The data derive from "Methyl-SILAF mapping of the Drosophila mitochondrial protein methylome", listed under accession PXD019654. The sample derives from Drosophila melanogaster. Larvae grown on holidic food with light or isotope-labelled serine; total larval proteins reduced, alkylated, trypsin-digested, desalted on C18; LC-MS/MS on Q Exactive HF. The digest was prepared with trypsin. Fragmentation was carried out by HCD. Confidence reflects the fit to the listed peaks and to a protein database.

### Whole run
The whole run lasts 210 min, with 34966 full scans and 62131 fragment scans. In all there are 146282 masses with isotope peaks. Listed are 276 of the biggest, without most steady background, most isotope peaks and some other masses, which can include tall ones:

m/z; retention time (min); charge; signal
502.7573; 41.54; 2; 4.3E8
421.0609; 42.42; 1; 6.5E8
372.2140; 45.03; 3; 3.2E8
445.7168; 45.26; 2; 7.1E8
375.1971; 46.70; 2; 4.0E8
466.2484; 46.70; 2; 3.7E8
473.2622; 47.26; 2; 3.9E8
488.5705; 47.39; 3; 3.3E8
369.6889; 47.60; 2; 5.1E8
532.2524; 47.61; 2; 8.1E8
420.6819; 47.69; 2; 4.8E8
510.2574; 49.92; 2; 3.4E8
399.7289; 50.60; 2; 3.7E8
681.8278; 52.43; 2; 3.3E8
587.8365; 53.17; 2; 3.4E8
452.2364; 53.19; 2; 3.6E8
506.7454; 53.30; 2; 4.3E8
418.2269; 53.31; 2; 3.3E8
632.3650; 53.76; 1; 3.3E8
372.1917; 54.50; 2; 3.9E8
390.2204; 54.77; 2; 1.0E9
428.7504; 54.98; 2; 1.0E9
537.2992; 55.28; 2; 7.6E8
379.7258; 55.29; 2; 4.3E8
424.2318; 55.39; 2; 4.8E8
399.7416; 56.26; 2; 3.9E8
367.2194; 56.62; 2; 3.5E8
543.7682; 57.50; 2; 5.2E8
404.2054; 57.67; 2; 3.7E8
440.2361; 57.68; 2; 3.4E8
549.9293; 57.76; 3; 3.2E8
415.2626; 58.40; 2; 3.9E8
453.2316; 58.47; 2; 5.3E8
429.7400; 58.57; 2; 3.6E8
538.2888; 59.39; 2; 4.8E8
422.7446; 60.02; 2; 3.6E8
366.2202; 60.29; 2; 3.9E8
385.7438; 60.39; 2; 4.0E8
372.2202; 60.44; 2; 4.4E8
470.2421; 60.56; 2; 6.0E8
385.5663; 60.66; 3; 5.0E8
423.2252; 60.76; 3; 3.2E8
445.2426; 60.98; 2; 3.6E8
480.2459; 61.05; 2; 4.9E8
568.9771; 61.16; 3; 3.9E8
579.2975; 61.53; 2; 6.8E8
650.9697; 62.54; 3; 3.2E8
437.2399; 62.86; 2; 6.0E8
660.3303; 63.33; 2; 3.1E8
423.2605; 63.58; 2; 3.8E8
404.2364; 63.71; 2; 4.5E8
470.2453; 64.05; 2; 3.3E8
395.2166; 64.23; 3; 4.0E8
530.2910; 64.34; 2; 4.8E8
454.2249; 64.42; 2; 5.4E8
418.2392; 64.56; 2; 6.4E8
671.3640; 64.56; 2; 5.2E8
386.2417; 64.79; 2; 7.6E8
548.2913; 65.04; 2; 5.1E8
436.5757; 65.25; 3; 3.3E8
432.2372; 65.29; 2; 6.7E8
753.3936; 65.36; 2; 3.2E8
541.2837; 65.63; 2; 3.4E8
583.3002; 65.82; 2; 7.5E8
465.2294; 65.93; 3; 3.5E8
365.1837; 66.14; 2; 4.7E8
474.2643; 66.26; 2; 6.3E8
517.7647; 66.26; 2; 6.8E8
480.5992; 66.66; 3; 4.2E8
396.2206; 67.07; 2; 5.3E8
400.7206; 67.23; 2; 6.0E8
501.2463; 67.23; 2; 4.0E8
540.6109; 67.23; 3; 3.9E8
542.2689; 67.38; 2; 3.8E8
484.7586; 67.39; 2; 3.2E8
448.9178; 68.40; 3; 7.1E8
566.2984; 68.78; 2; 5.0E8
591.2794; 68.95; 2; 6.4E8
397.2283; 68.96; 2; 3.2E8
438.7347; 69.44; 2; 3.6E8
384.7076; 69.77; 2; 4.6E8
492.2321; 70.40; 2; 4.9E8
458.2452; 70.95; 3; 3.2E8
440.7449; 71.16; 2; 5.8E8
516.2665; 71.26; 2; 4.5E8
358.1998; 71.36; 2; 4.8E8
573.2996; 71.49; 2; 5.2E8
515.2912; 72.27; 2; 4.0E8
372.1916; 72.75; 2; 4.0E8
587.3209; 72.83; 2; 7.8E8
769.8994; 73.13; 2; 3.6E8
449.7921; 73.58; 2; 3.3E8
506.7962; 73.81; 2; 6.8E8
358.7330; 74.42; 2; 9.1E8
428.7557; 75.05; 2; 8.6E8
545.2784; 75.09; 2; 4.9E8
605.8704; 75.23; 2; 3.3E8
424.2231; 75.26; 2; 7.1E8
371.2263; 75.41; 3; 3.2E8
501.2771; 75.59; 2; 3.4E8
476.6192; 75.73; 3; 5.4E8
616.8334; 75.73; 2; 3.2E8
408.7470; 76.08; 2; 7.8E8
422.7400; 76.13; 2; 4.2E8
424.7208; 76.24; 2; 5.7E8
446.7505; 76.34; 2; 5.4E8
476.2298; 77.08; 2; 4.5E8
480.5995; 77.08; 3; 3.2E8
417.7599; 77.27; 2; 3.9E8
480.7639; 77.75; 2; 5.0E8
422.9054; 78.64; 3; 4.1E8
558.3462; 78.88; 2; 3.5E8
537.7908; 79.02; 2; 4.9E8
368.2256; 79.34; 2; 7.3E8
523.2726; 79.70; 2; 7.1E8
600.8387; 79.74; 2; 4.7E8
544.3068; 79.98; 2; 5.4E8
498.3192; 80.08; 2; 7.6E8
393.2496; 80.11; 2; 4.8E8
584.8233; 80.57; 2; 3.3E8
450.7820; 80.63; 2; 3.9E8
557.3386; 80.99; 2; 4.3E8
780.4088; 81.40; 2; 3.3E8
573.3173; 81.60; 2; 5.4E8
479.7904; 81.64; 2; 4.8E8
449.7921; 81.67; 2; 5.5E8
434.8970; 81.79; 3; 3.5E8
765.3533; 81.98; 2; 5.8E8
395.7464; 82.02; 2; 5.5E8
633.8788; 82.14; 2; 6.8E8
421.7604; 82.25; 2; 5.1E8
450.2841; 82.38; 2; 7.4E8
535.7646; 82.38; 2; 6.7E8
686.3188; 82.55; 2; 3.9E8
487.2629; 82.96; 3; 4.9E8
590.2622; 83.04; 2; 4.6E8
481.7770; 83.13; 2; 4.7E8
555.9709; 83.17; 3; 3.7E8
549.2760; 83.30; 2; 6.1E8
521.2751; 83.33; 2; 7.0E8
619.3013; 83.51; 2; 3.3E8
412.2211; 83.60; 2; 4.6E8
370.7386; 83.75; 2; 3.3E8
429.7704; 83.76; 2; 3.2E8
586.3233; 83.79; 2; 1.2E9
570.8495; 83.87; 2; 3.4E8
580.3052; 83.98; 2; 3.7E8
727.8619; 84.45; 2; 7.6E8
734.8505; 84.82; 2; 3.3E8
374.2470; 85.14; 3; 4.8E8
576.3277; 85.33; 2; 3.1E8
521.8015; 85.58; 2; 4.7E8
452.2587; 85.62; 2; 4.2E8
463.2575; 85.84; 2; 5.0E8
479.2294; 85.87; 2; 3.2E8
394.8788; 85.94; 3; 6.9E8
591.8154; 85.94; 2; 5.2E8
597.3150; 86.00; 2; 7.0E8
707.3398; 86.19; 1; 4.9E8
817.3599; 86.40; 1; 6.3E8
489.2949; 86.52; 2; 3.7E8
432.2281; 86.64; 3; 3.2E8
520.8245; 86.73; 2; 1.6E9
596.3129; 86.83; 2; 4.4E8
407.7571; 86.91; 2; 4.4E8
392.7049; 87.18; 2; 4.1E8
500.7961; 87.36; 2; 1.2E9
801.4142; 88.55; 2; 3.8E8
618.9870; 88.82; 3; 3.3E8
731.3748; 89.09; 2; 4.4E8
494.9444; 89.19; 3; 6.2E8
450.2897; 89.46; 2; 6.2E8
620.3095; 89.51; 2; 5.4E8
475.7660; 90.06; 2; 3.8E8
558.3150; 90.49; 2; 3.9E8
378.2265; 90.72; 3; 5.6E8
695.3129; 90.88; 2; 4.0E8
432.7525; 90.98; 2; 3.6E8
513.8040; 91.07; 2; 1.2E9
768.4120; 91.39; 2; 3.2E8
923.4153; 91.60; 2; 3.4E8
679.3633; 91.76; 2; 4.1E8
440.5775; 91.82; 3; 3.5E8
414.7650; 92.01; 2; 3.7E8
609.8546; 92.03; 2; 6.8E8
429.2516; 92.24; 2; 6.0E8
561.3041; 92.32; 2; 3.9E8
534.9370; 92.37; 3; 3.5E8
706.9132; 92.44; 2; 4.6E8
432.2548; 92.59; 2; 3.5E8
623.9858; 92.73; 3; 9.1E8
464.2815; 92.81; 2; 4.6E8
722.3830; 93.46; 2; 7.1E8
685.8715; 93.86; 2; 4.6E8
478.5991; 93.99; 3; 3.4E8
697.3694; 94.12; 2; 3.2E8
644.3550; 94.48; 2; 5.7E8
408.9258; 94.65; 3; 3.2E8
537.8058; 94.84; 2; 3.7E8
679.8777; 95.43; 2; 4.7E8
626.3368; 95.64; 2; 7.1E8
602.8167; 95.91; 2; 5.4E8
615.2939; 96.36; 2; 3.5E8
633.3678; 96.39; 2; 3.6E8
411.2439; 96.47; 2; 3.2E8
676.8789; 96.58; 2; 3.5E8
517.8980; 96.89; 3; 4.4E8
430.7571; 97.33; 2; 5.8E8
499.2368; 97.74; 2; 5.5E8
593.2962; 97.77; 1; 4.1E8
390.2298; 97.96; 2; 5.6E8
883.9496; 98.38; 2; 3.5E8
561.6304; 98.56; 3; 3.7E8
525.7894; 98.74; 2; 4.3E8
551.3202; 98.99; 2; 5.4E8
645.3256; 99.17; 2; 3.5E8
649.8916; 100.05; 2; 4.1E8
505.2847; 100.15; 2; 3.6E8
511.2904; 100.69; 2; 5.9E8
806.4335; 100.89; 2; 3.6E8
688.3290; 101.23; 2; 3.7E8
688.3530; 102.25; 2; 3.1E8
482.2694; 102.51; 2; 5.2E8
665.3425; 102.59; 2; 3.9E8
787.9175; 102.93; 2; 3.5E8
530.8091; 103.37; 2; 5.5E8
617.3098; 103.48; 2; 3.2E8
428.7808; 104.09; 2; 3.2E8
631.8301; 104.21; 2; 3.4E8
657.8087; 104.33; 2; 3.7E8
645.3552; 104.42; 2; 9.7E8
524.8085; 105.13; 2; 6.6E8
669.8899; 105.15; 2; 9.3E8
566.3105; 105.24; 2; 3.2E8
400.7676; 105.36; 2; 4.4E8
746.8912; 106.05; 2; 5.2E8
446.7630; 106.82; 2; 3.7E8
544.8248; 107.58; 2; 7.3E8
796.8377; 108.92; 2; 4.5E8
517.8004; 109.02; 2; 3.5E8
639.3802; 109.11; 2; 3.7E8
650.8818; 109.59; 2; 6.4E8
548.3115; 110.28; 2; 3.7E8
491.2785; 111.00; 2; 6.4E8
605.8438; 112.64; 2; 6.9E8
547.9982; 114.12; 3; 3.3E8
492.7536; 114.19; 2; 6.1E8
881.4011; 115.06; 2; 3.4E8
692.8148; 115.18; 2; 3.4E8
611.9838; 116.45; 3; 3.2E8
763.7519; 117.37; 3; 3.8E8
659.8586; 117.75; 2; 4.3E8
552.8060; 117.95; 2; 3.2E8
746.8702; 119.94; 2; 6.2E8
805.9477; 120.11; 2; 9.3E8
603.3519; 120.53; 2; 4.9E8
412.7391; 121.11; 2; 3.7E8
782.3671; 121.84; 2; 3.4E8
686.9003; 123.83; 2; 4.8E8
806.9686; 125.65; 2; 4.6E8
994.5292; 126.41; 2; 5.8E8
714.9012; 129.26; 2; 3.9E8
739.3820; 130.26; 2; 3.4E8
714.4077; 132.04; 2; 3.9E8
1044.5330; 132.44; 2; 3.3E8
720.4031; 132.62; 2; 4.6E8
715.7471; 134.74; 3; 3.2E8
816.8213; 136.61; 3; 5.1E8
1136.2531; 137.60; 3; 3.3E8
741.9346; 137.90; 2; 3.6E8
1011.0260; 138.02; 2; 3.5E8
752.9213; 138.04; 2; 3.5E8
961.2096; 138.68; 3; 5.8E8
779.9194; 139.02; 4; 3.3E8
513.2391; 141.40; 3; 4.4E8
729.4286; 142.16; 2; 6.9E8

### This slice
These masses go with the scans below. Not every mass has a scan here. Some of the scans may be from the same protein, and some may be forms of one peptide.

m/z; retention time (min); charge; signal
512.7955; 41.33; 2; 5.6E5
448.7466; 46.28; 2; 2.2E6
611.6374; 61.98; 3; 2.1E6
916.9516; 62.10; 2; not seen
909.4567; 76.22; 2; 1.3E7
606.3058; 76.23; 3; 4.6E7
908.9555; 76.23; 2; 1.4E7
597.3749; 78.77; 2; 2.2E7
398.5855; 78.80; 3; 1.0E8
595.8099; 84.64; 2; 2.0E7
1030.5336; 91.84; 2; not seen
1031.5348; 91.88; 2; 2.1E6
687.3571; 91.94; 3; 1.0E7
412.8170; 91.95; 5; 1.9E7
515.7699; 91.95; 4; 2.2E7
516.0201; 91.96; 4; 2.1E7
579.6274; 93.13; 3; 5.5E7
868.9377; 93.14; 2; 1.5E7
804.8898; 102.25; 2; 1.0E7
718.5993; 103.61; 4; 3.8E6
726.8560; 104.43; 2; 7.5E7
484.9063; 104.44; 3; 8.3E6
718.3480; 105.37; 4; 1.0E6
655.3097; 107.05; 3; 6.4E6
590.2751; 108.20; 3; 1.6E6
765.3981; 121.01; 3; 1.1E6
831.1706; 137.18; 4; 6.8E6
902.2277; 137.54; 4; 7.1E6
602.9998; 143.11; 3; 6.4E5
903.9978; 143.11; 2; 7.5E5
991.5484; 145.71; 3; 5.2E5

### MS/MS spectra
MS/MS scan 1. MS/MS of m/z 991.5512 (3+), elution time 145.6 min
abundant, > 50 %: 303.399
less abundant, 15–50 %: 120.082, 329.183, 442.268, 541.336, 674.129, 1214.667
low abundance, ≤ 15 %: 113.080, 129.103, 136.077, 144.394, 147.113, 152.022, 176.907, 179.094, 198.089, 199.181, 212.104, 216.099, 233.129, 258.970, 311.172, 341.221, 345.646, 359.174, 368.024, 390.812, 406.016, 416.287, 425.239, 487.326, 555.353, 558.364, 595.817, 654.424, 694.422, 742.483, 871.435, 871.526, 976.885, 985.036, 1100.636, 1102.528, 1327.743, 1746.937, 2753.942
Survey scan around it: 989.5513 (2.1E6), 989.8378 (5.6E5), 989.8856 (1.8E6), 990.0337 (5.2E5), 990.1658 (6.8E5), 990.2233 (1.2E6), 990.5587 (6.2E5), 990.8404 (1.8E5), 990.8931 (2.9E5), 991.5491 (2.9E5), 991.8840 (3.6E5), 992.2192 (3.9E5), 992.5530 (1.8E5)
Top candidate: NTILLVGSAPNFPYGTIDDIEAIAALGVK, highly likely
Source protein: Sphingosine-1-phosphate lyase (Sply, Q9V7Y2)
What each peak is: 120.082 -> imm. F, 129.103 -> y1-H2O, 136.077 -> imm. Y, 147.113 -> y1, 198.089 -> b2-H2O, 212.104 -> internal PN, 216.099 -> b2, 311.172 -> b3-H2O, 329.183 -> b3, 341.221 -> internal ALGV, 359.174 -> internal PNF, 416.287 -> y4, 425.239 -> b4-NH3, 442.268 -> b4, 487.326 -> y5, 541.336 -> y6-NH3, 555.353 -> b5, 558.364 -> y6, 654.424 -> b6, 694.422 -> b7-NH3, 742.483 -> y8, 871.526 -> y9, 1214.667 -> y12, 1327.743 -> y13

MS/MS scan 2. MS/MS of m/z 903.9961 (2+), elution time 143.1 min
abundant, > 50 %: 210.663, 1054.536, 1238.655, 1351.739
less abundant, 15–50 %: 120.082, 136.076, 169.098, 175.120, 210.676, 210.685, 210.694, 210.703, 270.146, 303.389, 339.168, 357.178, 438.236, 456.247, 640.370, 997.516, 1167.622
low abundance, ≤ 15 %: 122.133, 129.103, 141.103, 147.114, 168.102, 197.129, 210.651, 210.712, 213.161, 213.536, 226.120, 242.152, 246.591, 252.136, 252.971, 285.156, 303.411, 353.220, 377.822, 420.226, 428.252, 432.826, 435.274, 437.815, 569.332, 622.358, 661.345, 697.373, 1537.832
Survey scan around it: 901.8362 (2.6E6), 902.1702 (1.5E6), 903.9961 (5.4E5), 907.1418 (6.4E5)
Top candidate: PATSVIALGSNVFDIFR, almost certain
Source protein: Sphingosine-1-phosphate lyase (Sply, Q9V7Y2)
What each peak is: 120.082 -> imm. F, 141.103 -> a2, 169.098 -> b2, 175.120 -> y1, 213.161 -> internal VI, 242.152 -> a3, 252.136 -> b3-H2O, 270.146 -> b3, 339.168 -> b4-H2O, 357.178 -> b4, 428.252 -> a5, 435.274 -> y3, 438.236 -> b5-H2O, 456.247 -> b5, 569.332 -> b6, 622.358 -> b7-H2O, 640.370 -> b7, 697.373 -> y5, 997.516 -> y8, 1054.536 -> y9, 1167.622 -> y10, 1238.655 -> y11, 1351.739 -> y12, 1537.832 -> y14

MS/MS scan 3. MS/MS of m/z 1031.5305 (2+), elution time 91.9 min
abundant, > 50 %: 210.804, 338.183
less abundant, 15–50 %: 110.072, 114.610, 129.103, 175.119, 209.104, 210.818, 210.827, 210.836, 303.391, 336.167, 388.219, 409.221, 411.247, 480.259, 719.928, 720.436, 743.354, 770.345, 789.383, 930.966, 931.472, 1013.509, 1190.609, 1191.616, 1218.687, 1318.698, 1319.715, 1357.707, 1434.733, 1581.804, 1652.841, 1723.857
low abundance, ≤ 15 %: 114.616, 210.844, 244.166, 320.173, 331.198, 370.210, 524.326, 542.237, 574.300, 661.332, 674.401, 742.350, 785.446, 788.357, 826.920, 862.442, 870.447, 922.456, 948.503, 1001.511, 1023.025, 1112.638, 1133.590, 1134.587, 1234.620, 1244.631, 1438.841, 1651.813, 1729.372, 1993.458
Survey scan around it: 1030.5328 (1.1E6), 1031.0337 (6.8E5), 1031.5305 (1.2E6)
Top candidate: TVHAAFDKGGQ(deam)YFNIHVR via the M+1 peak, highly likely / TVHAAFDKGGQYFNIHVR via the M+2 peak, less likely
Either deamidation, or the instrument picked a heavier isotope.
Source protein: Sphingosine-1-phosphate lyase (Sply, Q9V7Y2)
What each peak is under the best match: 110.072 -> imm. H, 175.119 -> y1, 320.173 -> b3-H2O, 338.183 -> b3, 409.221 -> b4, 411.247 -> y3, 480.259 -> b5, 524.326 -> y4, 742.350 -> b7, 743.354 -> b7 M+1, 785.446 -> y6, 826.920 -> y14²⁺, 862.442 -> y15²⁺, 870.447 -> b8, 922.456 -> y16-NH3²⁺, 930.966 -> y16²⁺, 931.472 -> y7-NH3, 948.503 -> y7, 1134.587 -> y9, 1434.733 -> y12, 1581.804 -> y13, 1652.841 -> y14, 1723.857 -> y15

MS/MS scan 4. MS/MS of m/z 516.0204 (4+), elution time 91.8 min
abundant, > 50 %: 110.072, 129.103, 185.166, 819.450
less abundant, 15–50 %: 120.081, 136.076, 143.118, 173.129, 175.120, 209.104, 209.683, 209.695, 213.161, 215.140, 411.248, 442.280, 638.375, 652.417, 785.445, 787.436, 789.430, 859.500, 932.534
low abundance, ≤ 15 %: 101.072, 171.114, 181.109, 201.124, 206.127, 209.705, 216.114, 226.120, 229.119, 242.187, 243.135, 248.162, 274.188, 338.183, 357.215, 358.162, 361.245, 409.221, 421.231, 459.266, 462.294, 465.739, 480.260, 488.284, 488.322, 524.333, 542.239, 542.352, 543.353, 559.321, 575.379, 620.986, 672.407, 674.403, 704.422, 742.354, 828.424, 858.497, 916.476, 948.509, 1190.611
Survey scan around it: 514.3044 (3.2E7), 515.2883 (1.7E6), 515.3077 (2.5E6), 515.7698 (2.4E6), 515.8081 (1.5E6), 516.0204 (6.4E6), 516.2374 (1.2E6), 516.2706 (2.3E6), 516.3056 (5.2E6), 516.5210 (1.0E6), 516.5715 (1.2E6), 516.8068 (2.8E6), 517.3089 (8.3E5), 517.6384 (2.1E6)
Top candidate: TVHAAFDKGGQYFNIHVR via the M+1 peak, almost certain
Source protein: Sphingosine-1-phosphate lyase (Sply, Q9V7Y2)
What each peak is: 101.072 -> imm. Q, 110.072 -> imm. H, 120.081 -> imm. F, 136.076 -> imm. Y, 173.129 -> a2, 175.120 -> y1, 201.124 -> b2, 206.127 -> y3²⁺, 274.188 -> y2, 338.183 -> b3, 409.221 -> b4, 411.248 -> y3, 465.739 -> y16⁴⁺, 480.260 -> b5, 524.333 -> y4, 638.375 -> y5, 742.354 -> b7, 785.445 -> y6, 948.509 -> y7, 1190.611 -> y10

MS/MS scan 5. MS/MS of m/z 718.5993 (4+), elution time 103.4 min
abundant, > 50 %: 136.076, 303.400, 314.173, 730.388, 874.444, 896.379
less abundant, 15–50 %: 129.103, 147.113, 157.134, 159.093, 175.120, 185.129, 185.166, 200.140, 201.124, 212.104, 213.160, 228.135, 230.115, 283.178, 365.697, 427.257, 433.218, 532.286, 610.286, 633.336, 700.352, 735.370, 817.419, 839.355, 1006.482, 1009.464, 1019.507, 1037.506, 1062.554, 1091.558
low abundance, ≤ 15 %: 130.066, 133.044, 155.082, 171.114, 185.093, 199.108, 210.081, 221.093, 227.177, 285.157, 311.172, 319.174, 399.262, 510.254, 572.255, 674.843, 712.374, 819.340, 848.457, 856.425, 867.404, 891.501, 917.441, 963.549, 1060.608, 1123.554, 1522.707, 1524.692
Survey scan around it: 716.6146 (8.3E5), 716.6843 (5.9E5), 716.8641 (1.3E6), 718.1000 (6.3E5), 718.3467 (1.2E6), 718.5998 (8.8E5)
Top candidate: YKDHQFTVTTDWPGGVYGSPTVNGSR via the M+2 peak, highly likely
Source protein: Sphingosine-1-phosphate lyase (Sply, Q9V7Y2)
What each peak is: 136.076 -> imm. Y, 159.093 -> imm. W, 175.120 -> y1, 212.104 -> internal PGG, 311.172 -> internal PGGV, 319.174 -> y3, 365.697 -> y7²⁺, 433.218 -> y4, 510.254 -> b8²⁺, 532.286 -> y5, 633.336 -> y6, 712.374 -> y7-H2O, 730.388 -> y7, 817.419 -> y8, 856.425 -> y9-H2O, 867.404 -> b15²⁺, 874.444 -> y9, 1019.507 -> b8, 1037.506 -> y10, 1522.707 -> b12

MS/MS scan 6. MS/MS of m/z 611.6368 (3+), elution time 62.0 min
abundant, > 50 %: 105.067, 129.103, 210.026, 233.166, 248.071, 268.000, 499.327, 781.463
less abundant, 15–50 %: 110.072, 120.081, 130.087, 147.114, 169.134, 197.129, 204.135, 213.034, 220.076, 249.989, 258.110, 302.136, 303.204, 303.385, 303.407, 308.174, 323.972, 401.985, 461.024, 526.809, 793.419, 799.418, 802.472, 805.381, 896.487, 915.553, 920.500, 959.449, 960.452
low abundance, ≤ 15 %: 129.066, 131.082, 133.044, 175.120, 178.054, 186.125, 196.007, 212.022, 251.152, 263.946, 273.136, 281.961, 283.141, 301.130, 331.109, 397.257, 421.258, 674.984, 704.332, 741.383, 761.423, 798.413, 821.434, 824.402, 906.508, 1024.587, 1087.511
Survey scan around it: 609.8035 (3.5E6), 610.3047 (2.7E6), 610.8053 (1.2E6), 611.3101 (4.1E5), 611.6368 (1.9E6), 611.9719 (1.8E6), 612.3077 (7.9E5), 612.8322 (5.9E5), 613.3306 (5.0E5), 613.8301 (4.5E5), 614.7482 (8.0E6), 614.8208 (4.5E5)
Top candidate: SC(cam)TAEIM(ox)KDPGQPVVGK, almost certain
Source protein: Sphingosine-1-phosphate lyase (Sply, Q9V7Y2)
What each peak is: 129.103 -> y1-H2O, 130.087 -> y1-NH3, 133.044 -> imm. C(cam), 147.114 -> y1, 186.125 -> y2-H2O, 204.135 -> y2, 220.076 -> a2, 248.071 -> b2, 283.141 -> internal PGQ, 302.136 -> internal TAE, 303.204 -> y3, 331.109 -> b3-H2O, 499.327 -> y5, 761.423 -> y15-CH4SO²⁺, 781.463 -> y8, 793.419 -> y15²⁺, 896.487 -> y9, 1024.587 -> y10

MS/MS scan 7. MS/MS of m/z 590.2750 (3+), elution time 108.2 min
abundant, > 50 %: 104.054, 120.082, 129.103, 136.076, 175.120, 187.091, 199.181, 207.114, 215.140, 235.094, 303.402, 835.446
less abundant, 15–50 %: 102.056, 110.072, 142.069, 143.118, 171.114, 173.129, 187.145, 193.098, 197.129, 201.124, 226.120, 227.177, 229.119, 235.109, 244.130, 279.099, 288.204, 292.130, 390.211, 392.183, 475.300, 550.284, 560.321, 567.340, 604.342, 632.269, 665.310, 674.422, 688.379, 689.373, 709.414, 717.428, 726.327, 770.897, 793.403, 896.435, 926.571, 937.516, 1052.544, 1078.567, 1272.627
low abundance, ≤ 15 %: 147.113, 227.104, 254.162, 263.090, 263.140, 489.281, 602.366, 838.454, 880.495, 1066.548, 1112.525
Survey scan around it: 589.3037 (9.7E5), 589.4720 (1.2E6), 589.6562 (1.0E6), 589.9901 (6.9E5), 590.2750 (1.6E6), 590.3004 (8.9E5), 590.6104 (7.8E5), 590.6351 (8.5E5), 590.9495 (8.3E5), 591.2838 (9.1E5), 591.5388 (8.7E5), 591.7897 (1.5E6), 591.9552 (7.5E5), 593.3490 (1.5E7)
Top candidate: MMSFGYDGYLEATKR, almost certain
Source protein: Sphingosine-1-phosphate lyase (Sply, Q9V7Y2)
What each peak is: 102.056 -> imm. E, 104.054 -> imm. M, 120.082 -> imm. F, 136.076 -> imm. Y, 175.120 -> y1, 235.094 -> a2, 263.090 -> b2, 292.130 -> internal SFG, 475.300 -> y4, 604.342 -> y5, 717.428 -> y6, 880.495 -> y7, 937.516 -> y8, 1052.544 -> y9, 1272.627 -> y11

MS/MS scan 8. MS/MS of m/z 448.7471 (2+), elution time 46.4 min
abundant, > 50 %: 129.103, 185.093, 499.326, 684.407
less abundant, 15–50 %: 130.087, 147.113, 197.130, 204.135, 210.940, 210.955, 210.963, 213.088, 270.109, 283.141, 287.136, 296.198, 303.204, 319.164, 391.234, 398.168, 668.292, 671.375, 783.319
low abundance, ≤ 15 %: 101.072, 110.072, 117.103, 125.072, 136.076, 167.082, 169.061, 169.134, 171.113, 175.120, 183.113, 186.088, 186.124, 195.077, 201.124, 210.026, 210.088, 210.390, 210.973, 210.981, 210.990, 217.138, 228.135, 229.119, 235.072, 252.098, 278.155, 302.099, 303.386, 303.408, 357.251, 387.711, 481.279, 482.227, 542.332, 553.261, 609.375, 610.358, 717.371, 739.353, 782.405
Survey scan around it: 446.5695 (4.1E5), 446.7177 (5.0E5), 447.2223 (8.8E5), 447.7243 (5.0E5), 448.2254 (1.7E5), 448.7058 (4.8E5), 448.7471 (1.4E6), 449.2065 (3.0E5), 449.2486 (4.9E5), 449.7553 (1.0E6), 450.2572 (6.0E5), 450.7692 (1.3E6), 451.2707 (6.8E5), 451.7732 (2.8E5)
Compared with scan 6, the neutral mass is about 936.41 Da lighter. Shared peaks include that scan's y1, y2, y3 and y5.
Top candidate: DPGQPVVGK, almost certain
Source protein: Sphingosine-1-phosphate lyase (Sply, Q9V7Y2)
What each peak is: 101.072 -> imm. Q, 129.103 -> y1-H2O, 130.087 -> y1-NH3, 147.113 -> y1, 169.134 -> internal PV-CO, 185.093 -> a2, 186.088 -> internal GQ, 186.124 -> y2-H2O, 195.077 -> b2-H2O, 197.130 -> internal PV, 204.135 -> y2, 213.088 -> b2, 252.098 -> b3-H2O, 270.109 -> b3, 283.141 -> internal PGQ, 296.198 -> internal PVV, 303.204 -> y3, 391.234 -> y8²⁺, 398.168 -> b4, 499.326 -> y5, 610.358 -> y6-NH3, 684.407 -> y7
Likely interfering peptide: IDDAYGDK (2+, m/z 448.71): 229.119 -> b2, 319.164 -> y3, 482.227 -> y4, 553.261 -> y5, 668.292 -> y6, 783.319 -> y7

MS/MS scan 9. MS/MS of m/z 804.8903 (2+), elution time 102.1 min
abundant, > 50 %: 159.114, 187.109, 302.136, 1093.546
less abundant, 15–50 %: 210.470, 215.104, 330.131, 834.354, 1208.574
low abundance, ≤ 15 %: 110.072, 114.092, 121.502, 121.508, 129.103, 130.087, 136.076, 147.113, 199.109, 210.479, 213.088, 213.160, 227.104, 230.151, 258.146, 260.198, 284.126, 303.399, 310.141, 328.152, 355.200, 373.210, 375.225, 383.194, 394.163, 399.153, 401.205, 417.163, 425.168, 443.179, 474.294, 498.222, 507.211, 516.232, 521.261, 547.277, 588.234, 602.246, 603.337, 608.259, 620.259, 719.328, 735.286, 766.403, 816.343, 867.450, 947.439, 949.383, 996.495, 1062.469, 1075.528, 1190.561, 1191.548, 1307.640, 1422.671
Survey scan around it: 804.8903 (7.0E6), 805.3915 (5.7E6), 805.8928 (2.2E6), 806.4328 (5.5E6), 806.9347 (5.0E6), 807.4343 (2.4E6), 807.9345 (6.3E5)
Top candidate: SVDVDPETYEVDIK, almost certain
Source protein: Sphingosine-1-phosphate lyase (Sply, Q9V7Y2)
What each peak is: 129.103 -> y1-H2O, 130.087 -> y1-NH3, 136.076 -> imm. Y, 147.113 -> y1, 159.114 -> a2, 187.109 -> b2, 199.109 -> internal PE-CO, 213.088 -> internal DP, 215.104 -> internal VD, 227.104 -> internal PE, 260.198 -> y2, 284.126 -> b3-H2O, 302.136 -> b3, 310.141 -> internal PET-H2O, 328.152 -> internal PET, 330.131 -> internal DVD, 373.210 -> a4, 375.225 -> y3, 383.194 -> b4-H2O, 394.163 -> internal ETY, 401.205 -> b4, 443.179 -> internal DPET, 474.294 -> y4, 498.222 -> b5-H2O, 507.211 -> internal YEVD, 516.232 -> b5, 547.277 -> y9²⁺, 603.337 -> y5, 620.259 -> internal PETYE, 719.328 -> internal PETYEV, 766.403 -> y6, 867.450 -> y7, 996.495 -> y8, 1075.528 -> y9-H2O, 1093.546 -> y9, 1190.561 -> y10-H2O, 1191.548 -> y10-NH3, 1208.574 -> y10, 1307.640 -> y11, 1422.671 -> y12

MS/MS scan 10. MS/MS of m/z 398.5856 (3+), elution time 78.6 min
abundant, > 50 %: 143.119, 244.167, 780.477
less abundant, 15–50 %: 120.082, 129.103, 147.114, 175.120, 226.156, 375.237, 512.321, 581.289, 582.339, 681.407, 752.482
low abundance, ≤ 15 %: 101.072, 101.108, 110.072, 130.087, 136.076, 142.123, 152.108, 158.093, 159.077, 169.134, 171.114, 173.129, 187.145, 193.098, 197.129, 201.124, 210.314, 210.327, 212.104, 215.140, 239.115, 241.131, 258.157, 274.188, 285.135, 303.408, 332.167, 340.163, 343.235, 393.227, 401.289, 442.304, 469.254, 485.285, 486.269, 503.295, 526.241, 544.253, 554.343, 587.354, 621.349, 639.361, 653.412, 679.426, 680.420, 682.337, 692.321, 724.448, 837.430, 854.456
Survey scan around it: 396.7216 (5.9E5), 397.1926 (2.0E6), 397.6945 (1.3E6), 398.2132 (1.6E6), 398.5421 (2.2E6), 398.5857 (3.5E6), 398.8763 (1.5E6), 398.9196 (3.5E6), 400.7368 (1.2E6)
Top candidate: GITRPNIVVPK, almost certain
Source protein: Sphingosine-1-phosphate lyase (Sply, Q9V7Y2)
What each peak is: 101.108 -> imm. K, 129.103 -> y1-H2O, 130.087 -> y1-NH3, 143.119 -> a2, 147.114 -> y1, 171.114 -> b2, 226.156 -> y2-H2O, 244.167 -> y2, 343.235 -> y3, 375.237 -> y7-NH3²⁺, 442.304 -> y4, 469.254 -> internal TRPN, 512.321 -> y9²⁺, 621.349 -> b6-H2O, 639.361 -> b6
Likely interfering peptide: TTHFGFQTVR (3+, m/z 398.54): 175.120 -> y1, 274.188 -> y2, 340.163 -> b3, 503.295 -> y4, 544.253 -> b5, 854.456 -> y7

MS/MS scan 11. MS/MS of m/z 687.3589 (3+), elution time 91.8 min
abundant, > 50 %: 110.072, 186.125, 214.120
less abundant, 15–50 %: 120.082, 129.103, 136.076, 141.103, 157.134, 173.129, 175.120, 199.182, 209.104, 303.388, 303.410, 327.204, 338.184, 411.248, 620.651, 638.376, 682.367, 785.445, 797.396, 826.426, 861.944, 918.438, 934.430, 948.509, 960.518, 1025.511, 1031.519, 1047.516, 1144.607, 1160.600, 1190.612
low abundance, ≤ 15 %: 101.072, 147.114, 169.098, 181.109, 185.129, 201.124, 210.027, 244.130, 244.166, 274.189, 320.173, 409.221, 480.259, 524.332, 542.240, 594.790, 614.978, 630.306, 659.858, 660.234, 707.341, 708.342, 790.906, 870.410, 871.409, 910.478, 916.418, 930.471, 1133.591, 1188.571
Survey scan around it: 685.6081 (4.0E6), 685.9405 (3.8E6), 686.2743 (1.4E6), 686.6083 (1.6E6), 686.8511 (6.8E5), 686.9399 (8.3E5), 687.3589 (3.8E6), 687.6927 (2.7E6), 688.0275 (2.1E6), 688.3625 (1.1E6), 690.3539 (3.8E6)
Top candidate: TVHAAFDKGGQYFNIHVR, almost certain
Source protein: Sphingosine-1-phosphate lyase (Sply, Q9V7Y2)
What each peak is: 101.072 -> imm. Q, 110.072 -> imm. H, 120.082 -> imm. F, 136.076 -> imm. Y, 173.129 -> a2, 175.120 -> y1, 181.109 -> internal HA-CO, 186.125 -> internal KG, 201.124 -> b2, 209.104 -> internal HA, 244.130 -> internal DK, 274.189 -> y2, 320.173 -> b3-H2O, 338.184 -> b3, 409.221 -> b4, 411.248 -> y3, 480.259 -> b5, 524.332 -> y4, 620.651 -> y16³⁺, 638.376 -> y5, 659.858 -> y11²⁺, 785.445 -> y6, 790.906 -> y13²⁺, 826.426 -> y14²⁺, 861.944 -> y15²⁺, 930.471 -> y16²⁺, 948.509 -> y7, 1133.591 -> y9, 1190.612 -> y10

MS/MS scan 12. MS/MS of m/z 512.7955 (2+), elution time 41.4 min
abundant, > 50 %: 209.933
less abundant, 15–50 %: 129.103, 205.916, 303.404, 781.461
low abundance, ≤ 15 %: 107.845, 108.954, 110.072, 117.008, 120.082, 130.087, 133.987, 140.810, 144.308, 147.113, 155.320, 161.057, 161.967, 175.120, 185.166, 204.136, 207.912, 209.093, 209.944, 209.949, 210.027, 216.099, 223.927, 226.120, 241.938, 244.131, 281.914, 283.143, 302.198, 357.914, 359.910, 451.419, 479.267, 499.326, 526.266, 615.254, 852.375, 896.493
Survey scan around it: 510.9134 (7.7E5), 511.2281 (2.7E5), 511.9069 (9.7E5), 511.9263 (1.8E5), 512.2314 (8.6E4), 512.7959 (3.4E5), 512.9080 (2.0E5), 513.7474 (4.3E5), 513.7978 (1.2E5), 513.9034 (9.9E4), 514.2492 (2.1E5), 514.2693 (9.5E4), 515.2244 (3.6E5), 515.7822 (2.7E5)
Relative to scan 8, this peptide measures about 128.10 Da heavier. The peaks in common include scan 8's y1, y2 and y5. Shifted by that mass: scan 8's b4 to 526.266 (b5 here).
Top candidate: KDPGQPVVGK, almost certain
Source protein: Sphingosine-1-phosphate lyase (Sply, Q9V7Y2)
What each peak is: 129.103 -> y1-H2O, 130.087 -> y1-NH3, 147.113 -> y1, 204.136 -> y2, 226.120 -> b2-H2O, 244.131 -> b2, 283.143 -> internal PGQ, 479.267 -> internal PGQPV, 499.326 -> y5, 526.266 -> b5, 781.461 -> y8, 896.493 -> y9

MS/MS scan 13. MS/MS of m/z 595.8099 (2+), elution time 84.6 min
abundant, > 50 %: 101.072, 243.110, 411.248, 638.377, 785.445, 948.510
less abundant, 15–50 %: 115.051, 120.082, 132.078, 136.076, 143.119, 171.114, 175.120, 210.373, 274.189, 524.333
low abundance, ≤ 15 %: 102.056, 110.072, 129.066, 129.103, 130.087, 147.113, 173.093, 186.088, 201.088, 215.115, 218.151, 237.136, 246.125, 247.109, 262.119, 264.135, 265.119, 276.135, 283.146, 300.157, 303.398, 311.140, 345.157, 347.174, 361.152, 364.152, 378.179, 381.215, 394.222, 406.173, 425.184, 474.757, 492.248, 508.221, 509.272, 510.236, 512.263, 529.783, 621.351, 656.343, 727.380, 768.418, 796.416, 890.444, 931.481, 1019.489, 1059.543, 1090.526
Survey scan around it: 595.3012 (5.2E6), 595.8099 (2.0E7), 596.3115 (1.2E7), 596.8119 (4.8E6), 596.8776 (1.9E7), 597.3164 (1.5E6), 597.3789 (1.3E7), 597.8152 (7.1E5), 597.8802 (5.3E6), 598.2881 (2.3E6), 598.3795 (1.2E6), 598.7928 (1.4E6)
Compared with scan 11, this peptide measures about 869.45 Da lighter. Recurring here: scan 11's y1, y2, y3, y4, y5, y6 and y7.
Top candidate: GGQYFNIHVR, almost certain
Source protein: Sphingosine-1-phosphate lyase (Sply, Q9V7Y2)
What each peak is: 101.072 -> imm. Q, 110.072 -> imm. H, 115.051 -> b2, 120.082 -> imm. F, 136.076 -> imm. Y, 175.120 -> y1, 186.088 -> internal GQ, 215.115 -> a3, 237.136 -> internal HV, 243.110 -> b3, 262.119 -> internal FN, 274.189 -> y2, 283.146 -> internal YF-CO, 311.140 -> internal YF, 378.179 -> a4, 394.222 -> y3-NH3, 406.173 -> b4, 411.248 -> y3, 425.184 -> internal YFN, 474.757 -> y7²⁺, 512.263 -> internal FNIH, 524.333 -> y4, 621.351 -> y5-NH3, 638.377 -> y5, 768.418 -> y6-NH3, 785.445 -> y6, 931.481 -> y7-NH3, 948.510 -> y7, 1059.543 -> y8-NH3

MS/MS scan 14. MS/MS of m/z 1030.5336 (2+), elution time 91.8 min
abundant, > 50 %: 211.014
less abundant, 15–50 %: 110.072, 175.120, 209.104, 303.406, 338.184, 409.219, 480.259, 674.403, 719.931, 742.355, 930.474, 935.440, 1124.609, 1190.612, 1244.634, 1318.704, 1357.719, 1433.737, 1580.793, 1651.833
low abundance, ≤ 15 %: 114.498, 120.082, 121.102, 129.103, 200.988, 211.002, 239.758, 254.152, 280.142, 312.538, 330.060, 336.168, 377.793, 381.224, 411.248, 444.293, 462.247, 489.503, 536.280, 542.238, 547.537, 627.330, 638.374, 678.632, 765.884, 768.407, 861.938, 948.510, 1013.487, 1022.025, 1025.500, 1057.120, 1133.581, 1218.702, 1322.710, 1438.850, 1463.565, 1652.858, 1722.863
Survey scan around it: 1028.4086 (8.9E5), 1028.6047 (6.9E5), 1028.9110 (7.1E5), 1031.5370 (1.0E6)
Same neutral mass as scan 11, in a different charge state and at about the same time. The peaks in common include scan 11's y1, y3, y5, y7, y9, y10, y15²⁺ and y16²⁺.
Top candidate: TVHAAFDKGGQYFNIHVR, almost certain
Source protein: Sphingosine-1-phosphate lyase (Sply, Q9V7Y2)
What each peak is: 110.072 -> imm. H, 120.082 -> imm. F, 175.120 -> y1, 209.104 -> internal HA, 280.142 -> internal HAA, 338.184 -> b3, 381.224 -> a4, 409.219 -> b4, 411.248 -> y3, 462.247 -> b5-H2O, 480.259 -> b5, 627.330 -> b6, 638.374 -> y5, 742.355 -> b7, 768.407 -> y6-NH3, 861.938 -> y15²⁺, 930.474 -> y16²⁺, 948.510 -> y7, 1022.025 -> p-NH3²⁺, 1133.581 -> y9, 1190.612 -> y10, 1318.704 -> y11, 1433.737 -> y12, 1580.793 -> y13, 1651.833 -> y14, 1722.863 -> y15

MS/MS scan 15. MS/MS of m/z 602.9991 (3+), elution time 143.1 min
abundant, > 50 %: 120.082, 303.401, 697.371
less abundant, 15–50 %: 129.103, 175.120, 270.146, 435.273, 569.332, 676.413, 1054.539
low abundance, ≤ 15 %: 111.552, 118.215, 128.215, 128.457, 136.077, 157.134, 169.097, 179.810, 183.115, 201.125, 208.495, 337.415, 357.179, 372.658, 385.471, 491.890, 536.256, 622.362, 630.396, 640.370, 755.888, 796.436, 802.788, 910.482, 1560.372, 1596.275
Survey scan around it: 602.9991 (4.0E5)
Same neutral mass as scan 2, in a different charge state and at about the same time. Shared peaks include scan 2's b3, b4, b6, b7, y1, y3, y5 and y9.
Top candidate: PATSVIALGSNVFDIFR, almost certain
Source protein: Sphingosine-1-phosphate lyase (Sply, Q9V7Y2)
What each peak is: 120.082 -> imm. F, 169.097 -> b2, 175.120 -> y1, 270.146 -> b3, 357.179 -> b4, 435.273 -> y3, 569.332 -> b6, 622.362 -> b7-H2O, 640.370 -> b7, 697.371 -> y5, 796.436 -> y6, 910.482 -> y7, 1054.539 -> y9

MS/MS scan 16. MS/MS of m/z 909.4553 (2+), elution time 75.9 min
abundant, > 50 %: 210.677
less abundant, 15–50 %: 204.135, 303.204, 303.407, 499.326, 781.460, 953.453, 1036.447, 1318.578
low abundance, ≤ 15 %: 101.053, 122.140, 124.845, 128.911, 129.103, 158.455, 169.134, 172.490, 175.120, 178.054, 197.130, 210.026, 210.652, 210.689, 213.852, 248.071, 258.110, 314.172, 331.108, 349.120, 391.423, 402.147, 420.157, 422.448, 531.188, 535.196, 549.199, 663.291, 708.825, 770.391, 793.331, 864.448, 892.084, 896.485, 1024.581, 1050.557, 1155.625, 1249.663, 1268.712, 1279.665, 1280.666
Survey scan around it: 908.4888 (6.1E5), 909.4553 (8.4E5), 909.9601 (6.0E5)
Top candidate: SC(cam)TAEIMKDPGQPVVGK via the M+1 peak, almost certain
Source protein: Sphingosine-1-phosphate lyase (Sply, Q9V7Y2)
What each peak is: 129.103 -> y1-H2O, 169.134 -> internal PV-CO, 197.130 -> internal PV, 204.135 -> y2, 248.071 -> b2, 303.204 -> y3, 314.172 -> internal AEI, 331.108 -> b3-H2O, 349.120 -> b3, 402.147 -> b4-H2O, 420.157 -> b4, 499.326 -> y5, 531.188 -> b5-H2O, 549.199 -> b5, 781.460 -> y8, 793.331 -> b7, 896.485 -> y9, 1024.581 -> y10, 1036.447 -> b9, 1155.625 -> y11, 1268.712 -> y12, 1318.578 -> b12

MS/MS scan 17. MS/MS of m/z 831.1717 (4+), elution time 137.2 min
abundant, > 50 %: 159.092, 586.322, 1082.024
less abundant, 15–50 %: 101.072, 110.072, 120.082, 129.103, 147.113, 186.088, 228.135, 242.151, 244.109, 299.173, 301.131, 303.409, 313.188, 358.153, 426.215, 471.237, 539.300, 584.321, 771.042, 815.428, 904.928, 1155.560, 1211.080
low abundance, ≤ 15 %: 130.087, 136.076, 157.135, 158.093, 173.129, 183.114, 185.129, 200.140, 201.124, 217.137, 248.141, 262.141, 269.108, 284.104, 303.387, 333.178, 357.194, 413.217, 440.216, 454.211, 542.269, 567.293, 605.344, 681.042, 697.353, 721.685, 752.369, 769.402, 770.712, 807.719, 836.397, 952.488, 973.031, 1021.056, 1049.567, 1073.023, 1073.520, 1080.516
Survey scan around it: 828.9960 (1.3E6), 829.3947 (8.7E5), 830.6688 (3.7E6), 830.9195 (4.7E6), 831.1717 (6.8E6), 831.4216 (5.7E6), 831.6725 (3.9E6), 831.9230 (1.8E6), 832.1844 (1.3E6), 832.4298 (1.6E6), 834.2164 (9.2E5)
Top candidate: LGWNLNALQFPSGIHLC(cam)VTDMHTQPGVADK via the M+2 peak, almost certain
Source protein: Sphingosine-1-phosphate lyase (Sply, Q9V7Y2)
What each peak is: 101.072 -> imm. Q, 110.072 -> imm. H, 120.082 -> imm. F, 129.103 -> y1-H2O, 130.087 -> y1-NH3, 147.113 -> y1, 157.135 -> internal AL-CO, 158.093 -> internal NA-CO, 159.092 -> imm. W, 173.129 -> internal VT-CO, 183.114 -> internal VT-H2O, 185.129 -> internal AL, 186.088 -> internal NA, 200.140 -> internal NL-CO, 201.124 -> internal VT, 228.135 -> internal NL, 242.151 -> internal LQ, 244.109 -> internal GW, 262.141 -> y2, 269.108 -> internal MH, 299.173 -> internal LNA, 301.131 -> internal WN, 313.188 -> internal ALQ, 333.178 -> y3, 357.194 -> b3, 358.153 -> internal GWN, 413.217 -> internal NLNA, 440.216 -> internal PGVAD, 454.211 -> b4-NH3, 471.237 -> b4, 542.269 -> y10²⁺, 567.293 -> b5-NH3, 584.321 -> b5, 586.322 -> y6, 605.344 -> internal PSGIHL, 697.353 -> y7-NH3, 721.685 -> y20³⁺, 752.369 -> b7-NH3, 769.402 -> b7, 770.712 -> y21³⁺, 771.042 -> y21³⁺ M+1, 815.428 -> y8, 836.397 -> y15²⁺, 904.928 -> y16²⁺, 952.488 -> y9, 1073.023 -> y20-H2O²⁺, 1073.520 -> y20-NH3²⁺, 1082.024 -> y20²⁺, 1155.560 -> y21²⁺, 1211.080 -> y22-NH3²⁺

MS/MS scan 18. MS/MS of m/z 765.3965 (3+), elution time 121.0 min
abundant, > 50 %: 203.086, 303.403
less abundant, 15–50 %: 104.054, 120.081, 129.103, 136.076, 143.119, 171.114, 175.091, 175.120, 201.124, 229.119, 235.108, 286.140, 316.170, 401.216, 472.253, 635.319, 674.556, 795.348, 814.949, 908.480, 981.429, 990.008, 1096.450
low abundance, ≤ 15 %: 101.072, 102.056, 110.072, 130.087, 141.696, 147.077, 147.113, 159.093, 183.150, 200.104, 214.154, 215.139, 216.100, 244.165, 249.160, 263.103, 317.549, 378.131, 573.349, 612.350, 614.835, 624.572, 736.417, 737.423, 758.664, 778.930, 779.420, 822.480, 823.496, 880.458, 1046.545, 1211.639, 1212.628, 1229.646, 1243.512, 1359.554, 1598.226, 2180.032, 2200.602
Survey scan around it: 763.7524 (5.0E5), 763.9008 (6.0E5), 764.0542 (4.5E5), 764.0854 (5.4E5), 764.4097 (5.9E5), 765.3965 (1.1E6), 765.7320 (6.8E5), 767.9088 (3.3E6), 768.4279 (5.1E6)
Top candidate: MALYGMAQSIPDRSVIGEVTR, highly likely
Source protein: Sphingosine-1-phosphate lyase (Sply, Q9V7Y2)
What each peak is: 101.072 -> imm. Q, 102.056 -> imm. E, 104.054 -> imm. M, 136.076 -> imm. Y, 175.091 -> a2, 175.120 -> y1, 203.086 -> b2, 286.140 -> internal GEV, 316.170 -> b3, 614.835 -> y11²⁺, 778.930 -> y14²⁺, 908.480 -> y17²⁺, 990.008 -> y18²⁺, 1046.545 -> y19²⁺, 1211.639 -> y11-NH3

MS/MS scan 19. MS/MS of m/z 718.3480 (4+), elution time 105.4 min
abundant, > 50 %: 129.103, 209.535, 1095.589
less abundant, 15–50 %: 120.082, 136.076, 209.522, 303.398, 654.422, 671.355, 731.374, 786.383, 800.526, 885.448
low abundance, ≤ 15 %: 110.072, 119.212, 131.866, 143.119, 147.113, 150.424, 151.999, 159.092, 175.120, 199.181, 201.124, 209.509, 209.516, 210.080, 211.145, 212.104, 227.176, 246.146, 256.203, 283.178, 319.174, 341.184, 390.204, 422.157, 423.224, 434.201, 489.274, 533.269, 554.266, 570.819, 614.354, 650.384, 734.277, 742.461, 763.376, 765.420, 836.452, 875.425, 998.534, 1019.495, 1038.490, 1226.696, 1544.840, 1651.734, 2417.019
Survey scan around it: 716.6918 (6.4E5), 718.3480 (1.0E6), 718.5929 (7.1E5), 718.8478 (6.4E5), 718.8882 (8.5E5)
Top candidate: YKDHQFTVTTDWPGGVYGSPTVN(deam)GSR, highly likely
Source protein: Sphingosine-1-phosphate lyase (Sply, Q9V7Y2)
What each peak is: 110.072 -> imm. H, 120.082 -> imm. F, 136.076 -> imm. Y, 159.092 -> imm. W, 175.120 -> y1, 319.174 -> y3, 434.201 -> y4, 533.269 -> y5, 731.374 -> y7, 875.425 -> y9, 1019.495 -> b8, 1038.490 -> y10

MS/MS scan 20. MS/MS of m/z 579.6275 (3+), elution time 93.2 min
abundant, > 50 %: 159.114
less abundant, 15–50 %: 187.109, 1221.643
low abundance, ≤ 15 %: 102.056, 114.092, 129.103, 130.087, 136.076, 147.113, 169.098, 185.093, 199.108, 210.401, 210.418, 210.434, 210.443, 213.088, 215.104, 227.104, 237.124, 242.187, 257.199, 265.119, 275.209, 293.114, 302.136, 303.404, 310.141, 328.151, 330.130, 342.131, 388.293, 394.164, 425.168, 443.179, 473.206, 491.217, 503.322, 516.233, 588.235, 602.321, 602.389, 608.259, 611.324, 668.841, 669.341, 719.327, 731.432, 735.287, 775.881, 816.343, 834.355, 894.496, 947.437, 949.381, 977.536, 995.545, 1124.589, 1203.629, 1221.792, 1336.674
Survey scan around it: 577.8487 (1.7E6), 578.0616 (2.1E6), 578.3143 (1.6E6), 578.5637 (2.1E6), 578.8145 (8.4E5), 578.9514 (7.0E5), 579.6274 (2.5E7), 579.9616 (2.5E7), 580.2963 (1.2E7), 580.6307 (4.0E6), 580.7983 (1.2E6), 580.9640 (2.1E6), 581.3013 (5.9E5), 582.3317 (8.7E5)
Relative to scan 9, this peptide measures about 128.09 Da heavier. Shared peaks include that scan's b2, b3, b5 and y1. Shifted by that mass: that scan's y2 to 388.293 (y3 here), y3 to 503.322 (y4 here), y4 to 602.389 (y5 here), y5 to 731.432 (y6 here), y6 to 894.496 (y7 here).
Top candidate: SVDVDPETYEVDIKK, almost certain
Source protein: Sphingosine-1-phosphate lyase (Sply, Q9V7Y2)
What each peak is: 102.056 -> imm. E, 129.103 -> y1-H2O, 130.087 -> y1-NH3, 136.076 -> imm. Y, 147.113 -> y1, 159.114 -> a2, 169.098 -> b2-H2O, 185.093 -> internal DP-CO, 187.109 -> b2, 199.108 -> internal PE-CO, 213.088 -> internal DP, 215.104 -> internal VD, 227.104 -> internal PE, 237.124 -> internal TY-CO, 242.187 -> internal IK, 257.199 -> y2-H2O, 265.119 -> internal TY, 275.209 -> y2, 293.114 -> internal YE, 302.136 -> b3, 310.141 -> internal PET-H2O, 328.151 -> internal PET, 330.130 -> internal DVD, 342.131 -> internal DPE, 388.293 -> y3, 394.164 -> internal ETY, 443.179 -> internal DPET, 491.217 -> internal PETY, 503.322 -> y4, 516.233 -> b5, 602.321 -> y10-H2O²⁺, 602.389 -> y5, 611.324 -> y10²⁺, 668.841 -> y11²⁺, 669.341 -> y11²⁺ M+1, 719.327 -> internal PETYEV, 731.432 -> y6, 775.881 -> y13²⁺, 894.496 -> y7, 977.536 -> y8-H2O, 995.545 -> y8, 1124.589 -> y9, 1203.629 -> y10-H2O, 1221.643 -> y10, 1336.674 -> y11

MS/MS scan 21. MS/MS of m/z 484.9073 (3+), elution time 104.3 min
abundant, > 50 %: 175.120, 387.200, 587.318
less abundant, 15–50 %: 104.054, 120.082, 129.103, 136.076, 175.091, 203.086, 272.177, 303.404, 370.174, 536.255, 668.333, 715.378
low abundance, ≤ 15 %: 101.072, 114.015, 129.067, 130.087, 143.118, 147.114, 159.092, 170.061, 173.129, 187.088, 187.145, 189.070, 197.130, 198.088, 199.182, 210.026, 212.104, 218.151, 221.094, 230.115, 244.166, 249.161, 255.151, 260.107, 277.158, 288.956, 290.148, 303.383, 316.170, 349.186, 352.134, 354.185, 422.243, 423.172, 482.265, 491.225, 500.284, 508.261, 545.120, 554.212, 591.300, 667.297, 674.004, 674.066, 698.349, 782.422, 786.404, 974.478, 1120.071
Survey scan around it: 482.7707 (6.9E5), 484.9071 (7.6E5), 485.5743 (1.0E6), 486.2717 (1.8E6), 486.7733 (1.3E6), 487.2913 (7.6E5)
Relative to scan 18, this peptide measures about 841.47 Da lighter. Shared peaks include scan 18's b2, b3 and y1.
Top candidate: MALYGMAQSIPDR, almost certain
Source protein: Sphingosine-1-phosphate lyase (Sply, Q9V7Y2)
What each peak is: 101.072 -> imm. Q, 104.054 -> imm. M, 136.076 -> imm. Y, 175.091 -> a2, 175.120 -> y1, 189.070 -> internal GM, 203.086 -> b2, 221.094 -> internal YG, 249.161 -> internal LY-CO, 260.107 -> internal GMA, 277.158 -> internal LY, 290.148 -> y2, 316.170 -> b3, 349.186 -> y6-H2O²⁺, 352.134 -> internal YGM, 370.174 -> y3-NH3, 387.200 -> y3, 423.172 -> internal YGMA, 500.284 -> y4, 508.261 -> a5, 536.255 -> b5, 587.318 -> y5, 667.297 -> b6, 698.349 -> y6-NH3, 715.378 -> y6, 974.478 -> y9

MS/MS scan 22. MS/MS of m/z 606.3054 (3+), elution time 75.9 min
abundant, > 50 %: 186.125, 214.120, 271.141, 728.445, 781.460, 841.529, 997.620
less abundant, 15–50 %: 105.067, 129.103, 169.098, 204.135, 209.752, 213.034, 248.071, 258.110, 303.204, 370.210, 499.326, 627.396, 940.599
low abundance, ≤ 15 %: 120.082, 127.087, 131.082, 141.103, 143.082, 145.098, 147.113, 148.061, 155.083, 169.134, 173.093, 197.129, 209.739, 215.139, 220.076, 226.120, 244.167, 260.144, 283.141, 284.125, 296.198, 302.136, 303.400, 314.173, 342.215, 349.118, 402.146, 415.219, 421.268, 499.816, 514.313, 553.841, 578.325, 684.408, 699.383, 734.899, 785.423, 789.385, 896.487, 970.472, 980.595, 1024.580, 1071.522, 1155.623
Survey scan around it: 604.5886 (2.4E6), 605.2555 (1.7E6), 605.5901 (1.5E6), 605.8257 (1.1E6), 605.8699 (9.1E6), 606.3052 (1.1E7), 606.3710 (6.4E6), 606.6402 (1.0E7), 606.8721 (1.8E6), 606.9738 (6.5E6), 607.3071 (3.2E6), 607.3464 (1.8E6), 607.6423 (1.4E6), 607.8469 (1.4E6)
Compared with scan 6, this peptide measures about 15.99 Da lighter. Recurring here: scan 6's b2, y1, y2, y3, y5, y8, y9 and y10. Moved by the same mass, divided by the ion's charge: scan 6's y15²⁺ to 785.423.
Top candidate: SC(cam)TAEIMKDPGQPVVGK, almost certain
Source protein: Sphingosine-1-phosphate lyase (Sply, Q9V7Y2)
What each peak is: 129.103 -> y1-H2O, 147.113 -> y1, 186.125 -> y2-H2O, 204.135 -> y2, 220.076 -> a2, 248.071 -> b2, 283.141 -> internal PGQ, 284.125 -> internal TAE-H2O, 296.198 -> internal PVV, 302.136 -> internal TAE, 303.204 -> y3, 314.173 -> internal AEI, 349.118 -> b3, 402.146 -> b4-H2O, 415.219 -> internal TAEI, 499.326 -> y5, 684.408 -> y7, 699.383 -> y13²⁺, 734.899 -> y14²⁺, 781.460 -> y8, 785.423 -> y15²⁺, 896.487 -> y9, 1024.580 -> y10, 1155.623 -> y11
Likely interfering peptide: NVGVITLNRPK (2+, m/z 605.87): 214.120 -> b2, 244.167 -> y2, 271.141 -> b3, 370.210 -> b4, 514.313 -> y4, 627.396 -> y5, 728.445 -> y6, 841.529 -> y7, 940.599 -> y8, 997.620 -> y9

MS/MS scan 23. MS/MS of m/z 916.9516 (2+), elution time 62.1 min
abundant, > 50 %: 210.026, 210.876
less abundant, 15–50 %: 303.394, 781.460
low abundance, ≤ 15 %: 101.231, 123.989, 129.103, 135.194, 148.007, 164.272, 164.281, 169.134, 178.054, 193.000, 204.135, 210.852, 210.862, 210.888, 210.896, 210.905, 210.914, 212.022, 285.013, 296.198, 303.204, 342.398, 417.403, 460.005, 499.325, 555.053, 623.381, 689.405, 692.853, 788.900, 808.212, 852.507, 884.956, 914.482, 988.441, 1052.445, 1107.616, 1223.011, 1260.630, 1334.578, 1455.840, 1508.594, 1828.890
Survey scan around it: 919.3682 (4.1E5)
The same neutral mass as scan 6, at another charge and at about the same time. Shared peaks include that scan's y2, y3, y5 and y8.
Top candidate: SC(cam)TAEIM(ox)KDPGQPVVGK, highly likely
Source protein: Sphingosine-1-phosphate lyase (Sply, Q9V7Y2)
What each peak is: 129.103 -> y1-H2O, 204.135 -> y2, 303.204 -> y3, 499.325 -> y5, 781.460 -> y8, 884.956 -> p-CH4SO²⁺, 988.441 -> b9-CH4SO, 1052.445 -> b9, 1107.616 -> y11-CH4SO, 1334.578 -> b12

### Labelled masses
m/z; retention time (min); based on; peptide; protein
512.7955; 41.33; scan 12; KDPGQPVVGK; Sply
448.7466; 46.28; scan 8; DPGQPVVGK; Sply
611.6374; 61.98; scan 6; SC(cam)TAEIM(ox)KDPGQPVVGK; Sply
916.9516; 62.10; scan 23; SC(cam)TAEIM(ox)KDPGQPVVGK; Sply
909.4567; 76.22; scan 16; SC(cam)TAEIMKDPGQPVVGK via the M+1 peak; Sply
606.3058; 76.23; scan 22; SC(cam)TAEIMKDPGQPVVGK; Sply
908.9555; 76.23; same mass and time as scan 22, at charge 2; SC(cam)TAEIMKDPGQPVVGK; Sply
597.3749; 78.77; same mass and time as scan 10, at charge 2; GITRPNIVVPK; Sply
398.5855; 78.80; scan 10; GITRPNIVVPK; Sply
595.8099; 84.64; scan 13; GGQYFNIHVR; Sply
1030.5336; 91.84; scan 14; TVHAAFDKGGQYFNIHVR; Sply
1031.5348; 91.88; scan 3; TVHAAFDKGGQ(deam)YFNIHVR via the M+1 peak; Sply
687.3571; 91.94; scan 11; TVHAAFDKGGQYFNIHVR; Sply
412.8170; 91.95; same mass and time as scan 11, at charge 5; TVHAAFDKGGQYFNIHVR; Sply
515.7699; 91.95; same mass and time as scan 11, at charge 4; TVHAAFDKGGQYFNIHVR; Sply
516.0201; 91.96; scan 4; TVHAAFDKGGQYFNIHVR via the M+1 peak; Sply
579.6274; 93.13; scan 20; SVDVDPETYEVDIKK; Sply
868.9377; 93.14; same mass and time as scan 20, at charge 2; SVDVDPETYEVDIKK; Sply
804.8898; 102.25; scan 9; SVDVDPETYEVDIK; Sply
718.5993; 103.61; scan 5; YKDHQFTVTTDWPGGVYGSPTVNGSR via the M+2 peak; Sply
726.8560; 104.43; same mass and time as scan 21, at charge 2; MALYGMAQSIPDR; Sply
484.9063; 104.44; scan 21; MALYGMAQSIPDR; Sply
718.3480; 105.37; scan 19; YKDHQFTVTTDWPGGVYGSPTVN(deam)GSR; Sply
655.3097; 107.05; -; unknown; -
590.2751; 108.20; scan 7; MMSFGYDGYLEATKR; Sply
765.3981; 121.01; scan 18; MALYGMAQSIPDRSVIGEVTR; Sply
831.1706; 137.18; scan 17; LGWNLNALQFPSGIHLC(cam)VTDMHTQPGVADK via the M+2 peak; Sply
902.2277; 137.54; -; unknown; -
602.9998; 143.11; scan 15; PATSVIALGSNVFDIFR; Sply
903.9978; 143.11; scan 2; PATSVIALGSNVFDIFR; Sply
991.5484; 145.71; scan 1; NTILLVGSAPNFPYGTIDDIEAIAALGVK; Sply

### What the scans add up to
- Scans 1, 2, 3, 4, 5, 6, 7, 8, 9, 10, 11, 12, 13, 14, 15, 16, 17, 18, 19, 20, 21, 22 and 23: 15 peptides of Sphingosine-1-phosphate lyase (Sply, Q9V7Y2). These scans cover residues 218-261, 269-297, 360-385, 397-411, 435-451, 459-488 and 495-532 of its 545 residues.